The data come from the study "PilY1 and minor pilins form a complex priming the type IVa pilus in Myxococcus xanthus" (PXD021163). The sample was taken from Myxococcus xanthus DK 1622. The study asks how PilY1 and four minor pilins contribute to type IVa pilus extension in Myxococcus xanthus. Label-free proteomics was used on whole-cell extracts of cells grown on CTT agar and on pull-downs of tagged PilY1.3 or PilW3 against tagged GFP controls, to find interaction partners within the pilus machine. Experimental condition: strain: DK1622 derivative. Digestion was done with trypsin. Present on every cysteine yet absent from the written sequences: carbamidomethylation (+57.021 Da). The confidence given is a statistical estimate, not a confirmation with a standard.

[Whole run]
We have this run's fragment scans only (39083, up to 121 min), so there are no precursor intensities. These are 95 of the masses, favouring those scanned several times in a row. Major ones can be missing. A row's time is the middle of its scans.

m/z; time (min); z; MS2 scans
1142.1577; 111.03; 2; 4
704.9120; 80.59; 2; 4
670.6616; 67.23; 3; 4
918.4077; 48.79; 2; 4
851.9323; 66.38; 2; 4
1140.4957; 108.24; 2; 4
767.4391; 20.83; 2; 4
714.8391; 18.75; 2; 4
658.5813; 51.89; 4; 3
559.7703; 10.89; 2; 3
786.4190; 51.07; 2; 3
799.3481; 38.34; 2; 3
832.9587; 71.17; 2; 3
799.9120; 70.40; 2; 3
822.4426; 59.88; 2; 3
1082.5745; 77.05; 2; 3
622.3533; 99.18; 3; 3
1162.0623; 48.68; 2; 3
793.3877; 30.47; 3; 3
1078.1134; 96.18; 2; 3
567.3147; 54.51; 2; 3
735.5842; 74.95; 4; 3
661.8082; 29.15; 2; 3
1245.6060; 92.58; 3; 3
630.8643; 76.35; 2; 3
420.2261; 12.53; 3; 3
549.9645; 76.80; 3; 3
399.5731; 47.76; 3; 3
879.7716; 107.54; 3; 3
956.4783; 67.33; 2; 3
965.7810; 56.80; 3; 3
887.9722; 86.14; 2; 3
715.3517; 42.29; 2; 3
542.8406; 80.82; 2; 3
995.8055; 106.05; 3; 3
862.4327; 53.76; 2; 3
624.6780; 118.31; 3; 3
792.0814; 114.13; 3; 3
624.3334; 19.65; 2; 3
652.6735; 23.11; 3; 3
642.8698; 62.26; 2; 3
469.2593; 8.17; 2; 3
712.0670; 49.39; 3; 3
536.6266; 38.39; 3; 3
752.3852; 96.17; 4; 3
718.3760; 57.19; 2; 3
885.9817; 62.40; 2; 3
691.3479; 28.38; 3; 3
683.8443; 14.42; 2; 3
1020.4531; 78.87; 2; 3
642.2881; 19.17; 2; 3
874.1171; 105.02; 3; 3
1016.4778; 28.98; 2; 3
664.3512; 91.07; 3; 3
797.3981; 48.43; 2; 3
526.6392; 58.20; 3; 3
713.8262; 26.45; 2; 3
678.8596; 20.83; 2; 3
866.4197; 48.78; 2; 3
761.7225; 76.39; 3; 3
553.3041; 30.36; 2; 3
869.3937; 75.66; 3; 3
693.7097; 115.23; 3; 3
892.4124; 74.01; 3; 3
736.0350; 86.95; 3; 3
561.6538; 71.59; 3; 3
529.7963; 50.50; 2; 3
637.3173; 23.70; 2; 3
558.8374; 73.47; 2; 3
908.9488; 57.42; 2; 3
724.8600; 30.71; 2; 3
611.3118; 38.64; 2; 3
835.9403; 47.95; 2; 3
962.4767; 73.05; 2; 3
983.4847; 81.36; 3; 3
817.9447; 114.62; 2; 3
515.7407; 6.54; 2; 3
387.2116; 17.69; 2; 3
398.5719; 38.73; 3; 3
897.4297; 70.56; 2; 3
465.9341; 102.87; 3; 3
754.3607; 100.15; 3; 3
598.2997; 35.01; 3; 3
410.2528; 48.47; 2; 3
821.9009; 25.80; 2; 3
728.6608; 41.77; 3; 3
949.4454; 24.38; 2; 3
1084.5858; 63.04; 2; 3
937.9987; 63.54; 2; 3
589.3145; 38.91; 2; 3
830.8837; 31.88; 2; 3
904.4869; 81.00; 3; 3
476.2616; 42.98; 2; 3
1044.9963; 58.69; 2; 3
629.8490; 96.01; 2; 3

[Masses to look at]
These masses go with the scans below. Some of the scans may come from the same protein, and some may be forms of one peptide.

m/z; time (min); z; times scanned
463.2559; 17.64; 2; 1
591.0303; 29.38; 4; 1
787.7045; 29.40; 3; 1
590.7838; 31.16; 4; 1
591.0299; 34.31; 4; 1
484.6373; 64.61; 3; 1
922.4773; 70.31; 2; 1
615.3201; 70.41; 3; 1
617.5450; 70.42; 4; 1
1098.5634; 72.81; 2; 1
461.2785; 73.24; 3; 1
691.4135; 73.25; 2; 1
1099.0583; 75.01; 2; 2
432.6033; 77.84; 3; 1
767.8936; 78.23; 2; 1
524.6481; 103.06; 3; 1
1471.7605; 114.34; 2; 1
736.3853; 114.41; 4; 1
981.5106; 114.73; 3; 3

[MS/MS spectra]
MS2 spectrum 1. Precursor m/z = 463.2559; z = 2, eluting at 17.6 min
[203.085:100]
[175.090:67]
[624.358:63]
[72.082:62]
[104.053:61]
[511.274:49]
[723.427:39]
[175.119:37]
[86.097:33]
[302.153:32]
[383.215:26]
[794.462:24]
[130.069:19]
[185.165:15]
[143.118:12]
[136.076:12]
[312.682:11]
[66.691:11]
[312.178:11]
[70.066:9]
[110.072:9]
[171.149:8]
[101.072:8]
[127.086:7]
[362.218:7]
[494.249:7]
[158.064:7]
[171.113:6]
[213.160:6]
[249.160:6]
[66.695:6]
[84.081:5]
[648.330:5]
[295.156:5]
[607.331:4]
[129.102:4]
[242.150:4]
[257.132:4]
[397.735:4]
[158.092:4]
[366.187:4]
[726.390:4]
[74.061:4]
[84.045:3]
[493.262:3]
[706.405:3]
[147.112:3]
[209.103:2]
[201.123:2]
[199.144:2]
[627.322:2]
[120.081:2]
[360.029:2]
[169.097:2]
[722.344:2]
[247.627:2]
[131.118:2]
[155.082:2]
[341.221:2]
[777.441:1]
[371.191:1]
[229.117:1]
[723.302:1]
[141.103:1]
Fragment assignments: 175.119 = y1, 312.178 = y2, 383.215 = y3, 511.274 = y4, 624.358 = y5, 312.682 = y5++, 723.427 = y6, 362.218 = y6++, 794.462 = y7, 397.735 = y7++, 203.085 = b2, 302.153 = b3, 158.092 = y1-NH3, 366.187 = y3-NH3, 493.262 = y4-H2O, 494.249 = y4-NH3, 247.627 = y4-NH3++, 607.331 = y5-NH3, 706.405 = y6-NH3, 777.441 = y7-NH3, 175.090 = a2, 143.118 = internal-AV-CO, 171.113 = internal-AV, 185.165 = internal-VL-CO, 209.103 = internal-AH, 213.160 = internal-VL, 242.150 = internal-LQ, 341.221 = internal-VLQ, 72.082 = imm V, 84.045 = imm Q-NH3, 86.097 = imm L/I, 101.072 = imm Q, 104.053 = imm M, 110.072 = imm H
Top candidate: MAVLQAHR (confidence 0.99)

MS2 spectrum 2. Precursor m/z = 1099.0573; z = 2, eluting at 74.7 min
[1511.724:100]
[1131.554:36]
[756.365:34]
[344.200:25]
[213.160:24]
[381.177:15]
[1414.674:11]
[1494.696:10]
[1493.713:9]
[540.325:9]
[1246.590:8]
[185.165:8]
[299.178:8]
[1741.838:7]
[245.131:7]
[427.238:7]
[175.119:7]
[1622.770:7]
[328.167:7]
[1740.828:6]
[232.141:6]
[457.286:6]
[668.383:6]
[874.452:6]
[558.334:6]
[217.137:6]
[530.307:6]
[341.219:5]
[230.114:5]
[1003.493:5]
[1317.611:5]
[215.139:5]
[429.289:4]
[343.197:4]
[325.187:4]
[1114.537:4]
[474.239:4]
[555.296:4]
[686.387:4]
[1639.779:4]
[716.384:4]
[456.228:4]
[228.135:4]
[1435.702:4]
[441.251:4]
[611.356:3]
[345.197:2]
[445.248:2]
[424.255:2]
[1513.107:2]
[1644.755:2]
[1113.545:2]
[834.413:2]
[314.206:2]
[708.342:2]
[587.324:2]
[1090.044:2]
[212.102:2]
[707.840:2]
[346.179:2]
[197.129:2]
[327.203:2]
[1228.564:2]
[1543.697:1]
Fragment assignments: 175.119 = y1, 232.141 = y2, 530.307 = y5, 716.384 = y6, 874.452 = y8, 1003.493 = y9, 1131.554 = y10, 1246.590 = y11, 1317.611 = y12, 1414.674 = y13, 707.840 = y13++, 1511.724 = y14, 756.365 = y14++, 1639.779 = y15, 1740.828 = y16, 213.160 = b2, 344.200 = b3, 457.286 = b4, 558.334 = b5, 686.387 = b6, 1113.545 = y10-H2O, 1114.537 = y10-NH3, 1228.564 = y11-H2O, 1493.713 = y14-H2O, 1494.696 = y14-NH3, 1622.770 = y15-NH3, 540.325 = b5-H2O, 668.383 = b6-H2O, 185.165 = a2, 429.289 = a4, 1090.044 = precursor-H2O++, 197.129 = internal-LT-H2O, 212.102 = internal-TQ-H2O, 215.139 = internal-LT, 217.137 = internal-ML-CO, 230.114 = internal-TQ, 245.131 = internal-ML, 325.187 = internal-LTQ-H2O, 328.167 = internal-MLT-H2O, 343.197 = internal-LTQ, 346.179 = internal-MLT, 381.177 = internal-PPAN[Deamidated], 445.248 = internal-VMLT, 474.239 = internal-MLTQ, 708.342 = y13++ isotope, 1741.838 = y16 isotope
Top candidate: LVMLTQPPAN[Deamidated]QEGTWGQIGR (confidence 0.99)

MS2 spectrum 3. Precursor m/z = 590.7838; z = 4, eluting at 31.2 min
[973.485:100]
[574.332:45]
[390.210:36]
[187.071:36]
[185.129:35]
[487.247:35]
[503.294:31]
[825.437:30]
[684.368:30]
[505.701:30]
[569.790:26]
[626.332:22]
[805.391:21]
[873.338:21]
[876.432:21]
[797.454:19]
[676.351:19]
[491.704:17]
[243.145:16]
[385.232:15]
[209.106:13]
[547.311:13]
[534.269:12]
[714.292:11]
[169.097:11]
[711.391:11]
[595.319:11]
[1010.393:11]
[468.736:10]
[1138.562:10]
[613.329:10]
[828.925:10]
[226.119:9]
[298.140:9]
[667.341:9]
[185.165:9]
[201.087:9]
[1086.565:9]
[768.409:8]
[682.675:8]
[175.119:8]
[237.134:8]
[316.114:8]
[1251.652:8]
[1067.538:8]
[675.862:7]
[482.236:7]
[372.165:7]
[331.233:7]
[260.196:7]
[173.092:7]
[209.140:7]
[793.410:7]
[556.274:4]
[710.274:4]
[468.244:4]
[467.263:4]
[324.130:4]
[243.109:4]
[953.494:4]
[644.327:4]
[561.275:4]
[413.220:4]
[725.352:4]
Fragment assignments: 175.119 = y1, 390.210 = y4, 503.294 = y5, 574.332 = y6, 711.391 = y7, 768.409 = y8, 825.437 = y9, 413.220 = y9++, 953.494 = y10, 1067.538 = y11, 534.269 = y11++, 1138.562 = y12, 569.790 = y12++, 1251.652 = y13, 626.332 = y13++, 675.862 = y14++, 725.352 = y21+++, 187.071 = b2, 316.114 = b3, 710.274 = b7, 873.338 = b8, 1010.393 = b9, 505.701 = b9++, 243.145 = y5-H2O++, 468.244 = y10-H2O++, 468.736 = y10-NH3++, 561.275 = y12-NH3++, 173.092 = internal-AE-CO, 185.129 = internal-IA, 201.087 = internal-AE, 209.106 = internal-AH, 209.140 = internal-HV-CO, 237.134 = internal-HV, 243.109 = internal-NQ, 324.130 = internal-DAH, 372.165 = internal-HAY
Top candidate: DAEDAHAYHVIANQGGHAIGTGR (confidence 0.99)

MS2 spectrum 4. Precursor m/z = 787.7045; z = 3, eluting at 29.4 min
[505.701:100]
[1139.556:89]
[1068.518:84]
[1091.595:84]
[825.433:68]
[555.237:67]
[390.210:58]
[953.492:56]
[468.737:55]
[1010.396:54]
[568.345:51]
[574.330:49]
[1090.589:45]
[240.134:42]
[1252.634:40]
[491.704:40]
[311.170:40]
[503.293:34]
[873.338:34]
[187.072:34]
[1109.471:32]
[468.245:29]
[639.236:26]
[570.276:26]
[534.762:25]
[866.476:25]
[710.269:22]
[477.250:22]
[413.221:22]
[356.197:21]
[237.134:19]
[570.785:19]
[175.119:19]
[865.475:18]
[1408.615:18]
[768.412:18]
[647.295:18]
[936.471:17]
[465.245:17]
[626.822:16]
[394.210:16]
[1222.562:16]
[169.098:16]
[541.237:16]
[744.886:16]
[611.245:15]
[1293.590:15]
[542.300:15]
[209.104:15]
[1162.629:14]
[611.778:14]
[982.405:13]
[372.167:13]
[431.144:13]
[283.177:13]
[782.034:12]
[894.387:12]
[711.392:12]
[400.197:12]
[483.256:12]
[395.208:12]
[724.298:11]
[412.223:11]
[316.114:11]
Relative to scan 3, this peptide measures about 0.99 Da heavier. Shared peaks include scan 3's y4, y5, y6, y7, y8, y9, y9++ and y10. Moved by the same mass, divided by the ion's charge: scan 3's y11 to 1068.518, y11++ to 534.762, y12 to 1139.556, y12++ to 570.276, y13 to 1252.634.
Fragment assignments: 175.119 = y1, 390.210 = y4, 503.293 = y5, 574.330 = y6, 711.392 = y7, 356.197 = y7++, 768.412 = y8, 825.433 = y9, 413.221 = y9++, 953.492 = y10, 477.250 = y10++, 1068.518 = y11, 534.762 = y11++, 1139.556 = y12, 570.276 = y12++, 1252.634 = y13, 626.822 = y13++, 744.886 = y15++, 187.072 = b2, 316.114 = b3, 431.144 = b4, 639.236 = b6, 710.269 = b7, 873.338 = b8, 1010.396 = b9, 505.701 = b9++, 1109.471 = b10, 555.237 = b10++, 611.778 = b11++, 1293.590 = b12, 647.295 = b12++, 1408.615 = b13, 894.387 = b17++, 936.471 = y10-NH3, 468.245 = y10-H2O++, 468.737 = y10-NH3++, 611.245 = a6, 982.405 = a9, 782.034 = precursor-NH3+++, 209.104 = internal-AH, 237.134 = internal-HV, 372.167 = internal-HAY, 400.197 = internal-YHV
Top candidate: DAEDAHAYHVIAN[Deamidated]QGGHAIGTGR (confidence 0.99)

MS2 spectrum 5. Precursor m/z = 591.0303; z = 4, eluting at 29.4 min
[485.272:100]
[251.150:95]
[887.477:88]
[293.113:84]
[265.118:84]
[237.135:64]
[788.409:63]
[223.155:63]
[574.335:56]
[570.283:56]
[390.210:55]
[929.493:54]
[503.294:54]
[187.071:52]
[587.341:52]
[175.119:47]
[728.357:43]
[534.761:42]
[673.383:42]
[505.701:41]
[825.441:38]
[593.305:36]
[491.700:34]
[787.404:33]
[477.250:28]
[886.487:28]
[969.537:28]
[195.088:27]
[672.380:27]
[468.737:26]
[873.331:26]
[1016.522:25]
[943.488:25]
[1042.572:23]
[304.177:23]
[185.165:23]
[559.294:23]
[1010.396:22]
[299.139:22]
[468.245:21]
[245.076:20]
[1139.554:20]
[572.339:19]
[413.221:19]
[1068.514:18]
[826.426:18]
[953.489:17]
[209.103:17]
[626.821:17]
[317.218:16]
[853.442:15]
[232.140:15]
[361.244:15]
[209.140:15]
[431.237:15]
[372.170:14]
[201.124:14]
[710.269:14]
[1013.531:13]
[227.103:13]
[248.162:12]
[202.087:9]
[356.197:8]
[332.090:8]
The same neutral mass as scan 4, in a different charge state and at about the same time. Recurring here: scan 4's y9++, y10, y10++, y11, y11++, y12, y12++ and y13++.
Fragment assignments: 175.119 = y1, 232.140 = y2, 390.210 = y4, 503.294 = y5, 574.335 = y6, 356.197 = y7++, 825.441 = y9, 413.221 = y9++, 953.489 = y10, 477.250 = y10++, 1068.514 = y11, 534.761 = y11++, 1139.554 = y12, 570.283 = y12++, 626.821 = y13++, 826.426 = y16++, 187.071 = b2, 710.269 = b7, 873.331 = b8, 1010.396 = b9, 505.701 = b9++, 468.245 = y10-H2O++, 468.737 = y10-NH3++, 372.170 = internal-HAY
Top candidate: DAEDAHAYHVIAN[Deamidated]QGGHAIGTGR (confidence 0.99)

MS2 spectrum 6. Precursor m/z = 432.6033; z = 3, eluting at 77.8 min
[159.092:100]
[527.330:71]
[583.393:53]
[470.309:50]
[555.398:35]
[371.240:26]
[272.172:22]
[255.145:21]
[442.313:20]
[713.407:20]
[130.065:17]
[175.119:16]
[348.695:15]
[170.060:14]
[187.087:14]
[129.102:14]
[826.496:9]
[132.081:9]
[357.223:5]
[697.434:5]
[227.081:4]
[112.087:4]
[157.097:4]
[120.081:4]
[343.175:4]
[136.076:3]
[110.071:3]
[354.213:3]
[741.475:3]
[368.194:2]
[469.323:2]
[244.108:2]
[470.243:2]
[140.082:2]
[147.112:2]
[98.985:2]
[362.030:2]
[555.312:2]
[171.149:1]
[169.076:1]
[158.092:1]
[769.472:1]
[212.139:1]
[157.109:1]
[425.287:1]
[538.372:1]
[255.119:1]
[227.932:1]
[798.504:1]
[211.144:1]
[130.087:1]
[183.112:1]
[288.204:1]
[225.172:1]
Fragment assignments: 175.119 = y1, 272.172 = y2, 371.240 = y3, 527.330 = y5, 713.407 = y6, 357.223 = b3, 470.309 = b4, 583.393 = b5, 769.472 = b6, 826.496 = b7, 157.109 = y1-H2O, 158.092 = y1-NH3, 255.145 = y2-NH3, 354.213 = y3-NH3, 348.695 = y6-NH3++, 442.313 = a4, 555.398 = a5, 741.475 = a6, 798.504 = a7, 129.102 = internal-GV-CO, 157.097 = internal-GV, 244.108 = internal-WG, 343.175 = internal-WGV, 112.087 = imm R-NH3, 159.092 = imm W
Top candidate: RLSLLWGVVPR (confidence 0.99)

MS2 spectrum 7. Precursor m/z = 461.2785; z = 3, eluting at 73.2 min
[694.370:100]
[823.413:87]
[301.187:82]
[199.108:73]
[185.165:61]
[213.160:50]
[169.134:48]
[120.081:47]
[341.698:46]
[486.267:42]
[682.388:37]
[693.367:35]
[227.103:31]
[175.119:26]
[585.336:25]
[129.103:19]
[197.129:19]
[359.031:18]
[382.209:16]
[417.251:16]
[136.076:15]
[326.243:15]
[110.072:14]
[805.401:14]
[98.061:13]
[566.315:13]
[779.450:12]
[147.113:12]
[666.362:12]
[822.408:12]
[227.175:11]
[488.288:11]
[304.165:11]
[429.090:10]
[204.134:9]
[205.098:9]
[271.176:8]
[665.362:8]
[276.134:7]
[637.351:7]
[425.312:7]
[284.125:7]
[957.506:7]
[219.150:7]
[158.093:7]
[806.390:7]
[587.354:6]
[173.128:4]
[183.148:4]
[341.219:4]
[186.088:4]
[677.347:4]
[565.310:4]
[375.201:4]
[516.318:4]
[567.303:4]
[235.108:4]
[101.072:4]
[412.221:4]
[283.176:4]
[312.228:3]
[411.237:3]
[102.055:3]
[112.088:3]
Fragment assignments: 147.113 = y1, 204.134 = y2, 301.187 = y3, 486.267 = y5, 585.336 = y6, 682.388 = y7, 341.698 = y7++, 213.160 = b2, 326.243 = b3, 425.312 = b4, 129.103 = y1-H2O, 283.176 = y3-H2O, 411.237 = y4-H2O, 412.221 = y4-NH3, 665.362 = y7-NH3, 185.165 = a2, 276.134 = internal-FGA, 304.165 = internal-VFG, 312.228 = internal-VIV, 375.201 = internal-VFGA, 382.209 = internal-PVGQ, 417.251 = internal-IVFG, 101.072 = imm Q, 120.081 = imm F
Top candidate: IVIVFGAPVGQPGK (confidence 0.99)

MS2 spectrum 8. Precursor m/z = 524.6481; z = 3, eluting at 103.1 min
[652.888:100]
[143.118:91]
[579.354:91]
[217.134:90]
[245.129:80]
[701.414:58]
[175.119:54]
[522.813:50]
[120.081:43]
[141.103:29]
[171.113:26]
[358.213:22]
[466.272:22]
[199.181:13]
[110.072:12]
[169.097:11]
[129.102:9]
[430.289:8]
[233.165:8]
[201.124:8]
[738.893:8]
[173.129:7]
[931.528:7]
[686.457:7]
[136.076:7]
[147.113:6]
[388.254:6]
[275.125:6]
Fragment assignments: 175.119 = y1, 430.289 = y3, 931.528 = y8, 466.272 = y8++, 522.813 = y9++, 579.354 = y10++, 652.888 = y11++, 701.414 = y12++, 171.113 = b2, 143.118 = a2, 173.129 = internal-LS-CO, 201.124 = internal-LS, 217.134 = internal-PF-CO, 245.129 = internal-PF, 358.213 = internal-LPF, 120.081 = imm F
Top candidate: GLPFLLSALTEVRR (confidence 0.99)

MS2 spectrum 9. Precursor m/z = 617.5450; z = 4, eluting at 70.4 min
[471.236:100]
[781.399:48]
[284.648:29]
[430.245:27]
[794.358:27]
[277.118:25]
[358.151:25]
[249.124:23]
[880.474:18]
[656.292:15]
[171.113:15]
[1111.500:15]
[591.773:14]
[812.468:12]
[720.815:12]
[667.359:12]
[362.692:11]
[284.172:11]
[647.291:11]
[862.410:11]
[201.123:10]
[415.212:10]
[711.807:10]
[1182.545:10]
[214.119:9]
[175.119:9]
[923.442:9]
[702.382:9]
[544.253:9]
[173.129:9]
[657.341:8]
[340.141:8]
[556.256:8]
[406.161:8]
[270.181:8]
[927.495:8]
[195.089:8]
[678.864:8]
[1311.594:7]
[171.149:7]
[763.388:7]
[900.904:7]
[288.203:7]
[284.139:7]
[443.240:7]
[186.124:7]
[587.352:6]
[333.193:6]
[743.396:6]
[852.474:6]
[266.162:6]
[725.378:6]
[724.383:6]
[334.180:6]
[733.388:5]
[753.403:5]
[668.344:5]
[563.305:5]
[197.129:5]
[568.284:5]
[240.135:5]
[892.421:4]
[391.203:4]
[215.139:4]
Fragment assignments: 284.172 = y2, 415.212 = y3, 544.253 = y4, 657.341 = y5, 923.442 = y7, 1111.500 = y9, 556.256 = y9++, 1182.545 = y10, 591.773 = y10++, 1311.594 = y11, 656.292 = y11++, 720.815 = y12++, 794.358 = y13++, 900.904 = y16++, 195.089 = b2, 358.151 = b3, 471.236 = b4, 568.284 = b5, 284.648 = b5++, 667.359 = b6, 334.180 = b6++, 724.383 = b7, 362.692 = b7++, 781.399 = b8, 391.203 = b8++, 880.474 = b9, 266.162 = y2-H2O, 647.291 = y11-H2O++, 711.807 = y12-H2O++, 340.141 = b3-H2O, 763.388 = b8-H2O, 443.240 = a4, 753.403 = a8, 852.474 = a9, 197.129 = internal-PV, 214.119 = internal-VGG, 249.124 = internal-FE-CO, 277.118 = internal-FE, 406.161 = internal-FEE
Top candidate: HGYLPVGGVFEEAGMEHLEMHK (confidence 0.99)

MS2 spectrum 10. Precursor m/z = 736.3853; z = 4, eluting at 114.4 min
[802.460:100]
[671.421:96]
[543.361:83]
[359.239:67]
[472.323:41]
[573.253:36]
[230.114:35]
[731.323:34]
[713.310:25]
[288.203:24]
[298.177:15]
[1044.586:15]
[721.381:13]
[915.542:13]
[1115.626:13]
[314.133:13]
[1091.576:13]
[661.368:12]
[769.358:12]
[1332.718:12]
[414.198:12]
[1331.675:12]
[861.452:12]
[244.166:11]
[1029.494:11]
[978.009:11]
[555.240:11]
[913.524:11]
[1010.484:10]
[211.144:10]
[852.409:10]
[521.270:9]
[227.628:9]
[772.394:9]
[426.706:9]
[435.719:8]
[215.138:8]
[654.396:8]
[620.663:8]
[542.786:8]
Fragment assignments: 288.203 = y2, 359.239 = y3, 472.323 = y4, 543.361 = y5, 671.421 = y6, 802.460 = y7, 915.542 = y8, 1044.586 = y9, 1115.626 = y10, 573.253 = b6, 731.323 = b8, 654.396 = y6-NH3, 721.381 = y13-H2O++, 555.240 = b6-H2O, 713.310 = b8-H2O, 1010.484 = b11-H2O, 215.138 = internal-TI, 230.114 = internal-TQ, 298.177 = internal-PVT, 314.133 = internal-PTD
Top candidate: ASPTDTSAPVTITQIQSEAELMQALAIR (confidence 0.90)

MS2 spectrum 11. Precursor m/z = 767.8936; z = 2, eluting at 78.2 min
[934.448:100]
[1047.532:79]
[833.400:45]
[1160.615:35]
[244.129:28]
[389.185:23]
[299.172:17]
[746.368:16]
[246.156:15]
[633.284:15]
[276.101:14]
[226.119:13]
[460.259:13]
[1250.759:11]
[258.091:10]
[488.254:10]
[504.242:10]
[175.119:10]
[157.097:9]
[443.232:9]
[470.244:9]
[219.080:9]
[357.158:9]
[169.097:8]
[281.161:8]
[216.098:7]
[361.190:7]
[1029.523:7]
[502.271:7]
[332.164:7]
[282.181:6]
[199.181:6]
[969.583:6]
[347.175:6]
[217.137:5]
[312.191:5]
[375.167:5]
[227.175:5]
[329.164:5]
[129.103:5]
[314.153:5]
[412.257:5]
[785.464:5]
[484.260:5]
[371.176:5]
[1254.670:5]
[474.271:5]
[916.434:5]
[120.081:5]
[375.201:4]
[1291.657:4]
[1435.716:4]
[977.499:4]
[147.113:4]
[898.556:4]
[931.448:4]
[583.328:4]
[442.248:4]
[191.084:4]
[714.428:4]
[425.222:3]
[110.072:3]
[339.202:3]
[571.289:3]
Fragment assignments: 175.119 = y1, 246.156 = y2, 375.201 = y3, 504.242 = y4, 633.284 = y5, 746.368 = y6, 833.400 = y7, 934.448 = y8, 1047.532 = y9, 1160.615 = y10, 1291.657 = y11, 1435.716 = y13, 157.097 = b2, 244.129 = b3, 375.167 = b4, 488.254 = b5, 916.434 = y8-H2O, 1029.523 = y9-H2O, 226.119 = b3-H2O, 357.158 = b4-H2O, 470.244 = b5-H2O, 583.328 = b6-H2O, 129.103 = a2, 347.175 = a4, 460.259 = a5, 191.084 = internal-SM-CO, 199.181 = internal-LL-CO, 219.080 = internal-SM, 227.175 = internal-LL, 258.091 = internal-GSM-H2O, 276.101 = internal-GSM, 314.153 = internal-SML-H2O, 332.164 = internal-SML, 389.185 = internal-GSML
Top candidate: VGSMLLTSLEEEAR (confidence 0.99)

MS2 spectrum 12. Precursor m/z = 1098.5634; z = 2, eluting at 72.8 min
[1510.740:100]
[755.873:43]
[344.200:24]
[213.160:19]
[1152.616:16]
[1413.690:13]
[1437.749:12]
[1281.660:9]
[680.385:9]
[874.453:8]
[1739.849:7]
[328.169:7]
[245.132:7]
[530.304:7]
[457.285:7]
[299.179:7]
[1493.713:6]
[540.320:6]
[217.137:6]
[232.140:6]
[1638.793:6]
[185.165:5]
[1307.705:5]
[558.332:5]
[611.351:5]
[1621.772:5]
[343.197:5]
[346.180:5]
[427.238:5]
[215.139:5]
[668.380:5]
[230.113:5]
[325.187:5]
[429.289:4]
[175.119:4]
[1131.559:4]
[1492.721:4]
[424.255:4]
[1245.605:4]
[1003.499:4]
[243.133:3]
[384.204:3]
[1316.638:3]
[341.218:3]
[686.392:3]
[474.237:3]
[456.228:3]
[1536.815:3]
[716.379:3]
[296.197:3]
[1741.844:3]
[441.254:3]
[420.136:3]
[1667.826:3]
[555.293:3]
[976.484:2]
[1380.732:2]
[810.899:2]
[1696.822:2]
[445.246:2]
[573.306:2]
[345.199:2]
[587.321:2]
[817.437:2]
Relative to scan 2, the neutral mass is about 0.99 Da lighter. Recurring here: that scan's b6, y1, y2, y5, y6, y8, y9 and y10. Moved by the same mass, divided by the ion's charge: scan 2's y11 to 1245.605, y12 to 1316.638, y13 to 1413.690, y14 to 1510.740, y14++ to 755.873.
Fragment assignments: 175.119 = y1, 232.140 = y2, 530.304 = y5, 716.379 = y6, 817.437 = y7, 874.453 = y8, 1003.499 = y9, 1131.559 = y10, 1245.605 = y11, 1316.638 = y12, 1413.690 = y13, 1510.740 = y14, 755.873 = y14++, 1638.793 = y15, 1739.849 = y16, 213.160 = b2, 344.200 = b3, 457.285 = b4, 558.332 = b5, 686.392 = b6, 1492.721 = y14-H2O, 1493.713 = y14-NH3, 1621.772 = y15-NH3, 810.899 = y15-H2O++, 540.320 = b5-H2O, 668.380 = b6-H2O, 185.165 = a2, 429.289 = a4, 215.139 = internal-LT, 217.137 = internal-ML-CO, 230.113 = internal-TQ, 245.132 = internal-ML, 325.187 = internal-LTQ-H2O, 328.169 = internal-MLT-H2O, 343.197 = internal-LTQ, 346.180 = internal-MLT, 445.246 = internal-VMLT, 474.237 = internal-MLTQ
Top candidate: LVMLTQPPANQEGTWGQIGR (confidence 0.99)
Probable co-eluting peptide: IEVCCVGVEPEFVPSIAHR (2+, m/z 1099.54): 243.133 = b2, 680.385 = y6, 1152.616 = y10, 1281.660 = y11, 1380.732 = y12, 1437.749 = y13, 1536.815 = y14

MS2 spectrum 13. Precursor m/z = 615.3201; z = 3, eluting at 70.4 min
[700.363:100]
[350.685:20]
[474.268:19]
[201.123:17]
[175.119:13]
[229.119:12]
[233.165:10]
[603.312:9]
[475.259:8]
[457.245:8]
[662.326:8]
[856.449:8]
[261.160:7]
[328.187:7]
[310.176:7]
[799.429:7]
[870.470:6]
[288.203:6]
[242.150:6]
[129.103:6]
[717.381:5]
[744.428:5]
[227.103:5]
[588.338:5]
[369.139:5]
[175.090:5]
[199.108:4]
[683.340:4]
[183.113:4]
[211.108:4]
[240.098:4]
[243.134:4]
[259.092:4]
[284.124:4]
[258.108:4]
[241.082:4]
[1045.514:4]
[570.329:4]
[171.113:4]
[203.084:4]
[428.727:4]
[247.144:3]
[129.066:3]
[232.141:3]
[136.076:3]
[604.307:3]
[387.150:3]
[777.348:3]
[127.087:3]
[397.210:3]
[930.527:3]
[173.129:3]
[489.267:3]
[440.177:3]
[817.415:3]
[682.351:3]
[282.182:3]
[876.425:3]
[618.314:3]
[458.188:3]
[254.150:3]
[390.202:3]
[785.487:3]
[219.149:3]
Fragment assignments: 175.119 = y1, 474.268 = y4, 603.312 = y5, 700.363 = y6, 350.685 = y6++, 799.429 = y7, 870.470 = y8, 229.119 = b2, 328.187 = b3, 475.259 = b4, 588.338 = b5, 717.381 = b6, 1045.514 = b9, 682.351 = y6-H2O, 683.340 = y6-NH3, 211.108 = b2-H2O, 310.176 = b3-H2O, 457.245 = b4-H2O, 570.329 = b5-H2O, 201.123 = a2, 171.113 = internal-AV, 199.108 = internal-PE-CO, 219.149 = internal-VF-CO, 227.103 = internal-PE, 233.165 = internal-FI-CO, 240.098 = internal-EQ-H2O, 241.082 = internal-EE-H2O, 243.134 = internal-IE, 247.144 = internal-VF, 258.108 = internal-EQ, 259.092 = internal-EE, 261.160 = internal-FI, 284.124 = internal-PEG, 369.139 = internal-EEQ-H2O, 387.150 = internal-EEQ, 390.202 = internal-FIE, 397.210 = internal-AVPE, 458.188 = internal-EEQA, 489.267 = internal-VFIE
Top candidate: EVVFIEEQAVPEGIER (confidence 0.99)

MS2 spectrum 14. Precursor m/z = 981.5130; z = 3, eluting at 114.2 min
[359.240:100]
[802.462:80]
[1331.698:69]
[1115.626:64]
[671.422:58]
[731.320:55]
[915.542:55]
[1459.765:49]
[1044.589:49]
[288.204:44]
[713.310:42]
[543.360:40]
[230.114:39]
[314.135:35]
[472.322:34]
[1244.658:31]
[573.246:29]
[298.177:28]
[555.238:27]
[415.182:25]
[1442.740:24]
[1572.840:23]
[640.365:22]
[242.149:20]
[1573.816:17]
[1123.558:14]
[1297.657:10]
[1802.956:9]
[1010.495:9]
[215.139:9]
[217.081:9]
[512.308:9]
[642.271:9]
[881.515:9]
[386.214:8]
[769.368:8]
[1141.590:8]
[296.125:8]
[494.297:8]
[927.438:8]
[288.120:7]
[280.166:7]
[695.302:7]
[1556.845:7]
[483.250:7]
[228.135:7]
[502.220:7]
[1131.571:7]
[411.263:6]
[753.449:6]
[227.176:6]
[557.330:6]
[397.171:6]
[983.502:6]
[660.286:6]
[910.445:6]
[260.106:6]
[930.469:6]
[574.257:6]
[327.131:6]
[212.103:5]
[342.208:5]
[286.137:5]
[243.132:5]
The same neutral mass as scan 10, in a different charge state and at about the same time. Recurring here: scan 10's y3, y4, y5, y6, y7, y8, y9 and y10.
Fragment assignments: 288.204 = y2, 359.240 = y3, 472.322 = y4, 543.360 = y5, 671.422 = y6, 802.462 = y7, 915.542 = y8, 1044.589 = y9, 1115.626 = y10, 1244.658 = y11, 1331.698 = y12, 1459.765 = y13, 1572.840 = y14, 573.246 = b6, 660.286 = b7, 731.320 = b8, 927.438 = b10, 1141.590 = b12, 342.208 = y3-NH3, 1442.740 = y13-NH3, 555.238 = b6-H2O, 642.271 = b7-H2O, 713.310 = b8-H2O, 1010.495 = b11-H2O, 1123.558 = b12-H2O, 228.135 = a3, 212.103 = internal-TQ-H2O, 215.139 = internal-TI, 217.081 = internal-TD, 230.114 = internal-TQ, 242.149 = internal-QI, 243.132 = internal-EL, 260.106 = internal-MQ, 280.166 = internal-PVT-H2O, 286.137 = internal-SPT, 288.120 = internal-SEA, 296.125 = internal-PTD-H2O, 298.177 = internal-PVT, 314.135 = internal-PTD, 411.263 = internal-PVTI, 415.182 = internal-PTDT, 512.308 = internal-PVTIT, 640.365 = internal-PVTITQ
Top candidate: ASPTDTSAPVTITQIQSEAELMQALAIR (confidence 0.99)

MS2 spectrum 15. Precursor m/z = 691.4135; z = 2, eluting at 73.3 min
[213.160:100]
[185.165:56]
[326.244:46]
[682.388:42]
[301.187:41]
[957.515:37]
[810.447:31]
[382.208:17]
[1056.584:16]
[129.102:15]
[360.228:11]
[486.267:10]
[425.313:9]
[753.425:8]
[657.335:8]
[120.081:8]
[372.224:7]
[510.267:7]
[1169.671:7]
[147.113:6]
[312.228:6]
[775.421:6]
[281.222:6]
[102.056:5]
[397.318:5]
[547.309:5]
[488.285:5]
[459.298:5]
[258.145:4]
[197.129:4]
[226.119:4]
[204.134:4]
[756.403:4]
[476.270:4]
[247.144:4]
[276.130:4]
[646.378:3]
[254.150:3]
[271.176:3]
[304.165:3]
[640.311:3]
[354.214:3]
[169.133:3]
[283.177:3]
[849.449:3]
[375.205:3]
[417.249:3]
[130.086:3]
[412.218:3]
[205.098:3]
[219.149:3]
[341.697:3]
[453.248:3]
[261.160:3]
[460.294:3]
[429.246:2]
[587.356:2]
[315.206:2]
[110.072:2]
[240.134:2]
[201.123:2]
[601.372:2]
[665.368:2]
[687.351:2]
The same neutral mass as scan 7, at another charge and at about the same time. Recurring here: scan 7's b3, b4, y1, y2, y3, y5, y7 and y7++.
Fragment assignments: 147.113 = y1, 204.134 = y2, 301.187 = y3, 429.246 = y4, 486.267 = y5, 682.388 = y7, 341.697 = y7++, 753.425 = y8, 810.447 = y9, 957.515 = y10, 1056.584 = y11, 1169.671 = y12, 213.160 = b2, 326.244 = b3, 425.313 = b4, 129.102 = y1-H2O, 130.086 = y1-NH3, 283.177 = y3-H2O, 412.218 = y4-NH3, 665.368 = y7-NH3, 185.165 = a2, 397.318 = a4, 169.133 = internal-PV-CO, 197.129 = internal-PV, 205.098 = internal-FG, 219.149 = internal-VF-CO, 226.119 = internal-QP, 247.144 = internal-VF, 254.150 = internal-PVG, 304.165 = internal-VFG, 312.228 = internal-VIV, 360.228 = internal-IVF, 375.205 = internal-VFGA, 382.208 = internal-PVGQ, 417.249 = internal-IVFG, 459.298 = internal-VIVF, 120.081 = imm F
Top candidate: IVIVFGAPVGQPGK (confidence 0.99)
Probable co-eluting peptide: MKDQAIVCNIGHFDNEIEVASLEK (4+, m/z 690.84): 476.270 = y4, 547.309 = y5, 646.378 = y6, 687.351 = b6, 775.421 = y7

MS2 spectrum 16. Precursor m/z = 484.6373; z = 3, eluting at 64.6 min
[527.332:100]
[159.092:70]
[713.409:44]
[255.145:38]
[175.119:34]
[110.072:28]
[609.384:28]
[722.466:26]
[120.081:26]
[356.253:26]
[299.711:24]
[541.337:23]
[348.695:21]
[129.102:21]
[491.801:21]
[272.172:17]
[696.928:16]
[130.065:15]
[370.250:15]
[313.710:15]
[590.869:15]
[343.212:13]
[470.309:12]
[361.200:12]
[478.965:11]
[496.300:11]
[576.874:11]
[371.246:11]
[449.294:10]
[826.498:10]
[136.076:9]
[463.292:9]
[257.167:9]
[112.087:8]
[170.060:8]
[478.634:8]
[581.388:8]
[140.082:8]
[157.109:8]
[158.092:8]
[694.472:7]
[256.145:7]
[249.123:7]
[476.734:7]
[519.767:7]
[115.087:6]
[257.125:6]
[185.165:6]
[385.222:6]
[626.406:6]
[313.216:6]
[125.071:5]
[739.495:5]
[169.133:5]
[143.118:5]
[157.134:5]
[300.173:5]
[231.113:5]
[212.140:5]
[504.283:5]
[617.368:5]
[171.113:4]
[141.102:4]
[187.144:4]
Relative to scan 6, this peptide measures about 156.10 Da heavier. Recurring here: scan 6's y1, y2, y3, y5 and y6. Shifted by that mass: scan 6's b4 to 626.406 (b5 here), b5 to 739.495 (b6 here).
Fragment assignments: 175.119 = y1, 272.172 = y2, 371.246 = y3, 470.309 = y4, 527.332 = y5, 713.409 = y6, 826.498 = y7, 157.109 = b2++, 257.167 = b4++, 626.406 = b5, 313.710 = b5++, 739.495 = b6, 370.250 = b6++, 463.292 = b7++, 491.801 = b8++, 541.337 = b9++, 590.869 = b10++, 158.092 = y1-NH3, 255.145 = y2-NH3, 348.695 = y6-NH3++, 496.300 = b4-NH3, 609.384 = b5-NH3, 722.466 = b6-NH3, 478.634 = precursor-H2O+++, 478.965 = precursor-NH3+++, 300.173 = internal-LW, 112.087 = imm R-NH3, 159.092 = imm W
Top candidate: RRLSLLWGVVPR (confidence 0.99)

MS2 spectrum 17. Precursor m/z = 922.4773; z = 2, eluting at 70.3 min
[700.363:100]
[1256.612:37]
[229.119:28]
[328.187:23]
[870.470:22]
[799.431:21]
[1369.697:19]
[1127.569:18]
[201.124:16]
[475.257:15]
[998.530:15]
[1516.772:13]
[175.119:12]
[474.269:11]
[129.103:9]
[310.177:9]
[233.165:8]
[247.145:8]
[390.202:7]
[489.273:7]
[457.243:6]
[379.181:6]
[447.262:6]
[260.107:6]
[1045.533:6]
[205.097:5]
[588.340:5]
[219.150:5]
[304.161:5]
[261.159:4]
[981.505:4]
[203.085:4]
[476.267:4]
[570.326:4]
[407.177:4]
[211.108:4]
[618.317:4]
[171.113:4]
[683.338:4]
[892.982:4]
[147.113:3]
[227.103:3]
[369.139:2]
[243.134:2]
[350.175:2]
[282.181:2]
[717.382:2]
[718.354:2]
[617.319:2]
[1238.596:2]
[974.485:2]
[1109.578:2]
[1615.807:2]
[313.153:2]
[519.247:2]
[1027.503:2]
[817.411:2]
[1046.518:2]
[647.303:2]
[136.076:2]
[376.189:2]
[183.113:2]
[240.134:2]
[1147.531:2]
Same neutral mass as scan 13, at another charge and at about the same time. The peaks in common include that scan's b4, b5, b6, y1, y4, y6, y7 and y8.
Fragment assignments: 175.119 = y1, 304.161 = y2, 474.269 = y4, 700.363 = y6, 799.431 = y7, 870.470 = y8, 998.530 = y9, 1127.569 = y10, 1256.612 = y11, 1369.697 = y12, 1516.772 = y13, 229.119 = b2, 328.187 = b3, 475.257 = b4, 588.340 = b5, 717.382 = b6, 974.485 = b8, 683.338 = y6-NH3, 981.505 = y9-NH3, 1238.596 = y11-H2O, 211.108 = b2-H2O, 310.177 = b3-H2O, 457.243 = b4-H2O, 570.326 = b5-H2O, 1027.503 = b9-H2O, 201.124 = a2, 447.262 = a4, 171.113 = internal-AV, 219.150 = internal-VF-CO, 227.103 = internal-PE, 233.165 = internal-FI-CO, 243.134 = internal-IE, 247.145 = internal-VF, 261.159 = internal-FI, 390.202 = internal-FIE, 489.273 = internal-VFIE, 519.247 = internal-FIEE
Top candidate: EVVFIEEQAVPEGIER (confidence 0.99)

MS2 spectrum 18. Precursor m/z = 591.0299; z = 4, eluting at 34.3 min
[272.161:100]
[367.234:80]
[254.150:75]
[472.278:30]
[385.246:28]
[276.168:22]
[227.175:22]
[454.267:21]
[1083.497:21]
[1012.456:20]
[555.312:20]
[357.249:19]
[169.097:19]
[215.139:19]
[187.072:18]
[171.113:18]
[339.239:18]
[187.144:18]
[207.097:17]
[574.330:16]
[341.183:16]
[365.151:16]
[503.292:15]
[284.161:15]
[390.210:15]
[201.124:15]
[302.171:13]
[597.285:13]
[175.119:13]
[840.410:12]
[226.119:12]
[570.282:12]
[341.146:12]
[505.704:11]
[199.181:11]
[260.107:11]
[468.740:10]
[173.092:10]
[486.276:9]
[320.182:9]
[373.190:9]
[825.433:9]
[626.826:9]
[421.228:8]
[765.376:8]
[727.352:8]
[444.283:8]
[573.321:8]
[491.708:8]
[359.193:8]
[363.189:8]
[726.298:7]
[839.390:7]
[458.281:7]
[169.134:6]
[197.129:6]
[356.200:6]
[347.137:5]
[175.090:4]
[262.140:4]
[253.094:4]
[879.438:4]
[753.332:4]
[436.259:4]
Same neutral mass as scan 4, in a different charge state, but 5 min later. The peaks in common include scan 4's y1, y4, y5, y6, y7++, y9, y12++ and y13++.
Fragment assignments: 175.119 = y1, 390.210 = y4, 503.292 = y5, 574.330 = y6, 356.200 = y7++, 825.433 = y9, 570.282 = y12++, 626.826 = y13++, 187.072 = b2, 505.704 = b9++, 468.740 = y10-NH3++
Top candidate: DAEDAHAYHVIAN[Deamidated]QGGHAIGTGR (confidence 0.80); alternatively DAEDAHAYHVIANQ[Deamidated]GGHAIGTGR (confidence 0.05)
The peaks do not settle the modification site.

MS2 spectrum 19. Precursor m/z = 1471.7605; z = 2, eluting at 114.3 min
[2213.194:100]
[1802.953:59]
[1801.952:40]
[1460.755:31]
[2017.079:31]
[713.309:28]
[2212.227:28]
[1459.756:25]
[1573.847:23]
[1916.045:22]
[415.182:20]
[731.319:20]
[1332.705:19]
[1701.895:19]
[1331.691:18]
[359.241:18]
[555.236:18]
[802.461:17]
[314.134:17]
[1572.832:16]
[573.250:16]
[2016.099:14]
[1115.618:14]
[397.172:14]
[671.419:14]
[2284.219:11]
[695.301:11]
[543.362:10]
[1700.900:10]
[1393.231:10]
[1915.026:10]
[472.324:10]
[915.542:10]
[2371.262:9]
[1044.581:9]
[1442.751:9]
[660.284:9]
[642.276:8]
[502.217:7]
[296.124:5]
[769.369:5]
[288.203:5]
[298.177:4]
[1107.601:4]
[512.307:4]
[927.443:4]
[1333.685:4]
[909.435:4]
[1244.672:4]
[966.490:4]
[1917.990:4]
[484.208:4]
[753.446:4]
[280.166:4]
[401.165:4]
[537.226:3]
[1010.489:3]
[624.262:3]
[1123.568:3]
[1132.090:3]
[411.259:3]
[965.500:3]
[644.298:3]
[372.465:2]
The same neutral mass as scan 10, at another charge and at about the same time. The peaks in common include that scan's y3, y4, y5, y6, y7, y8, y9 and y10.
Fragment assignments: 288.203 = y2, 359.241 = y3, 472.324 = y4, 543.362 = y5, 671.419 = y6, 802.461 = y7, 915.542 = y8, 1044.581 = y9, 1115.618 = y10, 1244.672 = y11, 1331.691 = y12, 1459.756 = y13, 1572.832 = y14, 1700.900 = y15, 1801.952 = y16, 1915.026 = y17, 2016.099 = y18, 573.250 = b6, 660.284 = b7, 731.319 = b8, 927.443 = b10, 555.236 = b6-H2O, 642.276 = b7-H2O, 713.309 = b8-H2O, 909.435 = b10-H2O, 1010.489 = b11-H2O, 1123.568 = b12-H2O, 280.166 = internal-PVT-H2O, 296.124 = internal-PTD-H2O, 298.177 = internal-PVT, 314.134 = internal-PTD, 401.165 = internal-SPTD, 411.259 = internal-PVTI, 415.182 = internal-PTDT, 502.217 = internal-PTDTS, 512.307 = internal-PVTIT, 1332.705 = y12 isotope, 1460.755 = y13 isotope, 1573.847 = y14 isotope, 1701.895 = y15 isotope, 1802.953 = y16 isotope, 1916.045 = y17 isotope
Top candidate: ASPTDTSAPVTITQIQSEAELMQALAIR (confidence 0.99)

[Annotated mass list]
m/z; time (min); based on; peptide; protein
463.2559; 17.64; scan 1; MAVLQAHR; Acetyltransferase, GNAT family (Q1D7W1)
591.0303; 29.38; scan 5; DAEDAHAYHVIAN[Deamidated]QGGHAIGTGR; Acetyltransferase, GNAT family (Q1D7W1)
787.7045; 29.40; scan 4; DAEDAHAYHVIAN[Deamidated]QGGHAIGTGR; Acetyltransferase, GNAT family (Q1D7W1)
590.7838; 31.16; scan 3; DAEDAHAYHVIANQGGHAIGTGR; Acetyltransferase, GNAT family (Q1D7W1)
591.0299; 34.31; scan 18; DAEDAHAYHVIAN[Deamidated]QGGHAIGTGR (site uncertain); Acetyltransferase, GNAT family (Q1D7W1)
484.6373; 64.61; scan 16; RRLSLLWGVVPR; pyk
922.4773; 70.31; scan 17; EVVFIEEQAVPEGIER; Acetyltransferase, GNAT family (Q1D7W1)
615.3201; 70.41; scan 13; EVVFIEEQAVPEGIER; Acetyltransferase, GNAT family (Q1D7W1)
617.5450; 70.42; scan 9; HGYLPVGGVFEEAGMEHLEMHK; Acetyltransferase, GNAT family (Q1D7W1)
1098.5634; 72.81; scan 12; LVMLTQPPANQEGTWGQIGR; Acetyltransferase, GNAT family (Q1D7W1)
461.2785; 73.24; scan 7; IVIVFGAPVGQPGK; pyk
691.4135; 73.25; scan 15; IVIVFGAPVGQPGK; pyk
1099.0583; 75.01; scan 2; LVMLTQPPAN[Deamidated]QEGTWGQIGR; Acetyltransferase, GNAT family (Q1D7W1)
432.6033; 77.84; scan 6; RLSLLWGVVPR; pyk
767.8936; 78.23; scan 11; VGSMLLTSLEEEAR; Acetyltransferase, GNAT family (Q1D7W1)
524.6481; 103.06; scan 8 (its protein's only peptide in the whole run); GLPFLLSALTEVRR; Glycosyl transferase, group 1 family protein (Q1CWC3) (rests on one peptide)
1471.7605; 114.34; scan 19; ASPTDTSAPVTITQIQSEAELMQALAIR; Acetyltransferase, GNAT family (Q1D7W1)
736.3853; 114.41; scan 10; ASPTDTSAPVTITQIQSEAELMQALAIR; Acetyltransferase, GNAT family (Q1D7W1)
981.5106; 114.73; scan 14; ASPTDTSAPVTITQIQSEAELMQALAIR; Acetyltransferase, GNAT family (Q1D7W1)

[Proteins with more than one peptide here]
- Scans 1, 2, 3, 4, 5, 9, 10, 11, 12, 13, 14, 17, 18 and 19: 7 peptides of Acetyltransferase, GNAT family (MXAN_3054, Q1D7W1). These scans cover residues 2-96, 100-113 and 135-156 of its 158 residues.
- Scans 6, 7, 15 and 16: 3 peptides of Pyruvate kinase (pyk, Q1CYU9). These scans cover residues 411-422 and 453-466 of its 477 residues.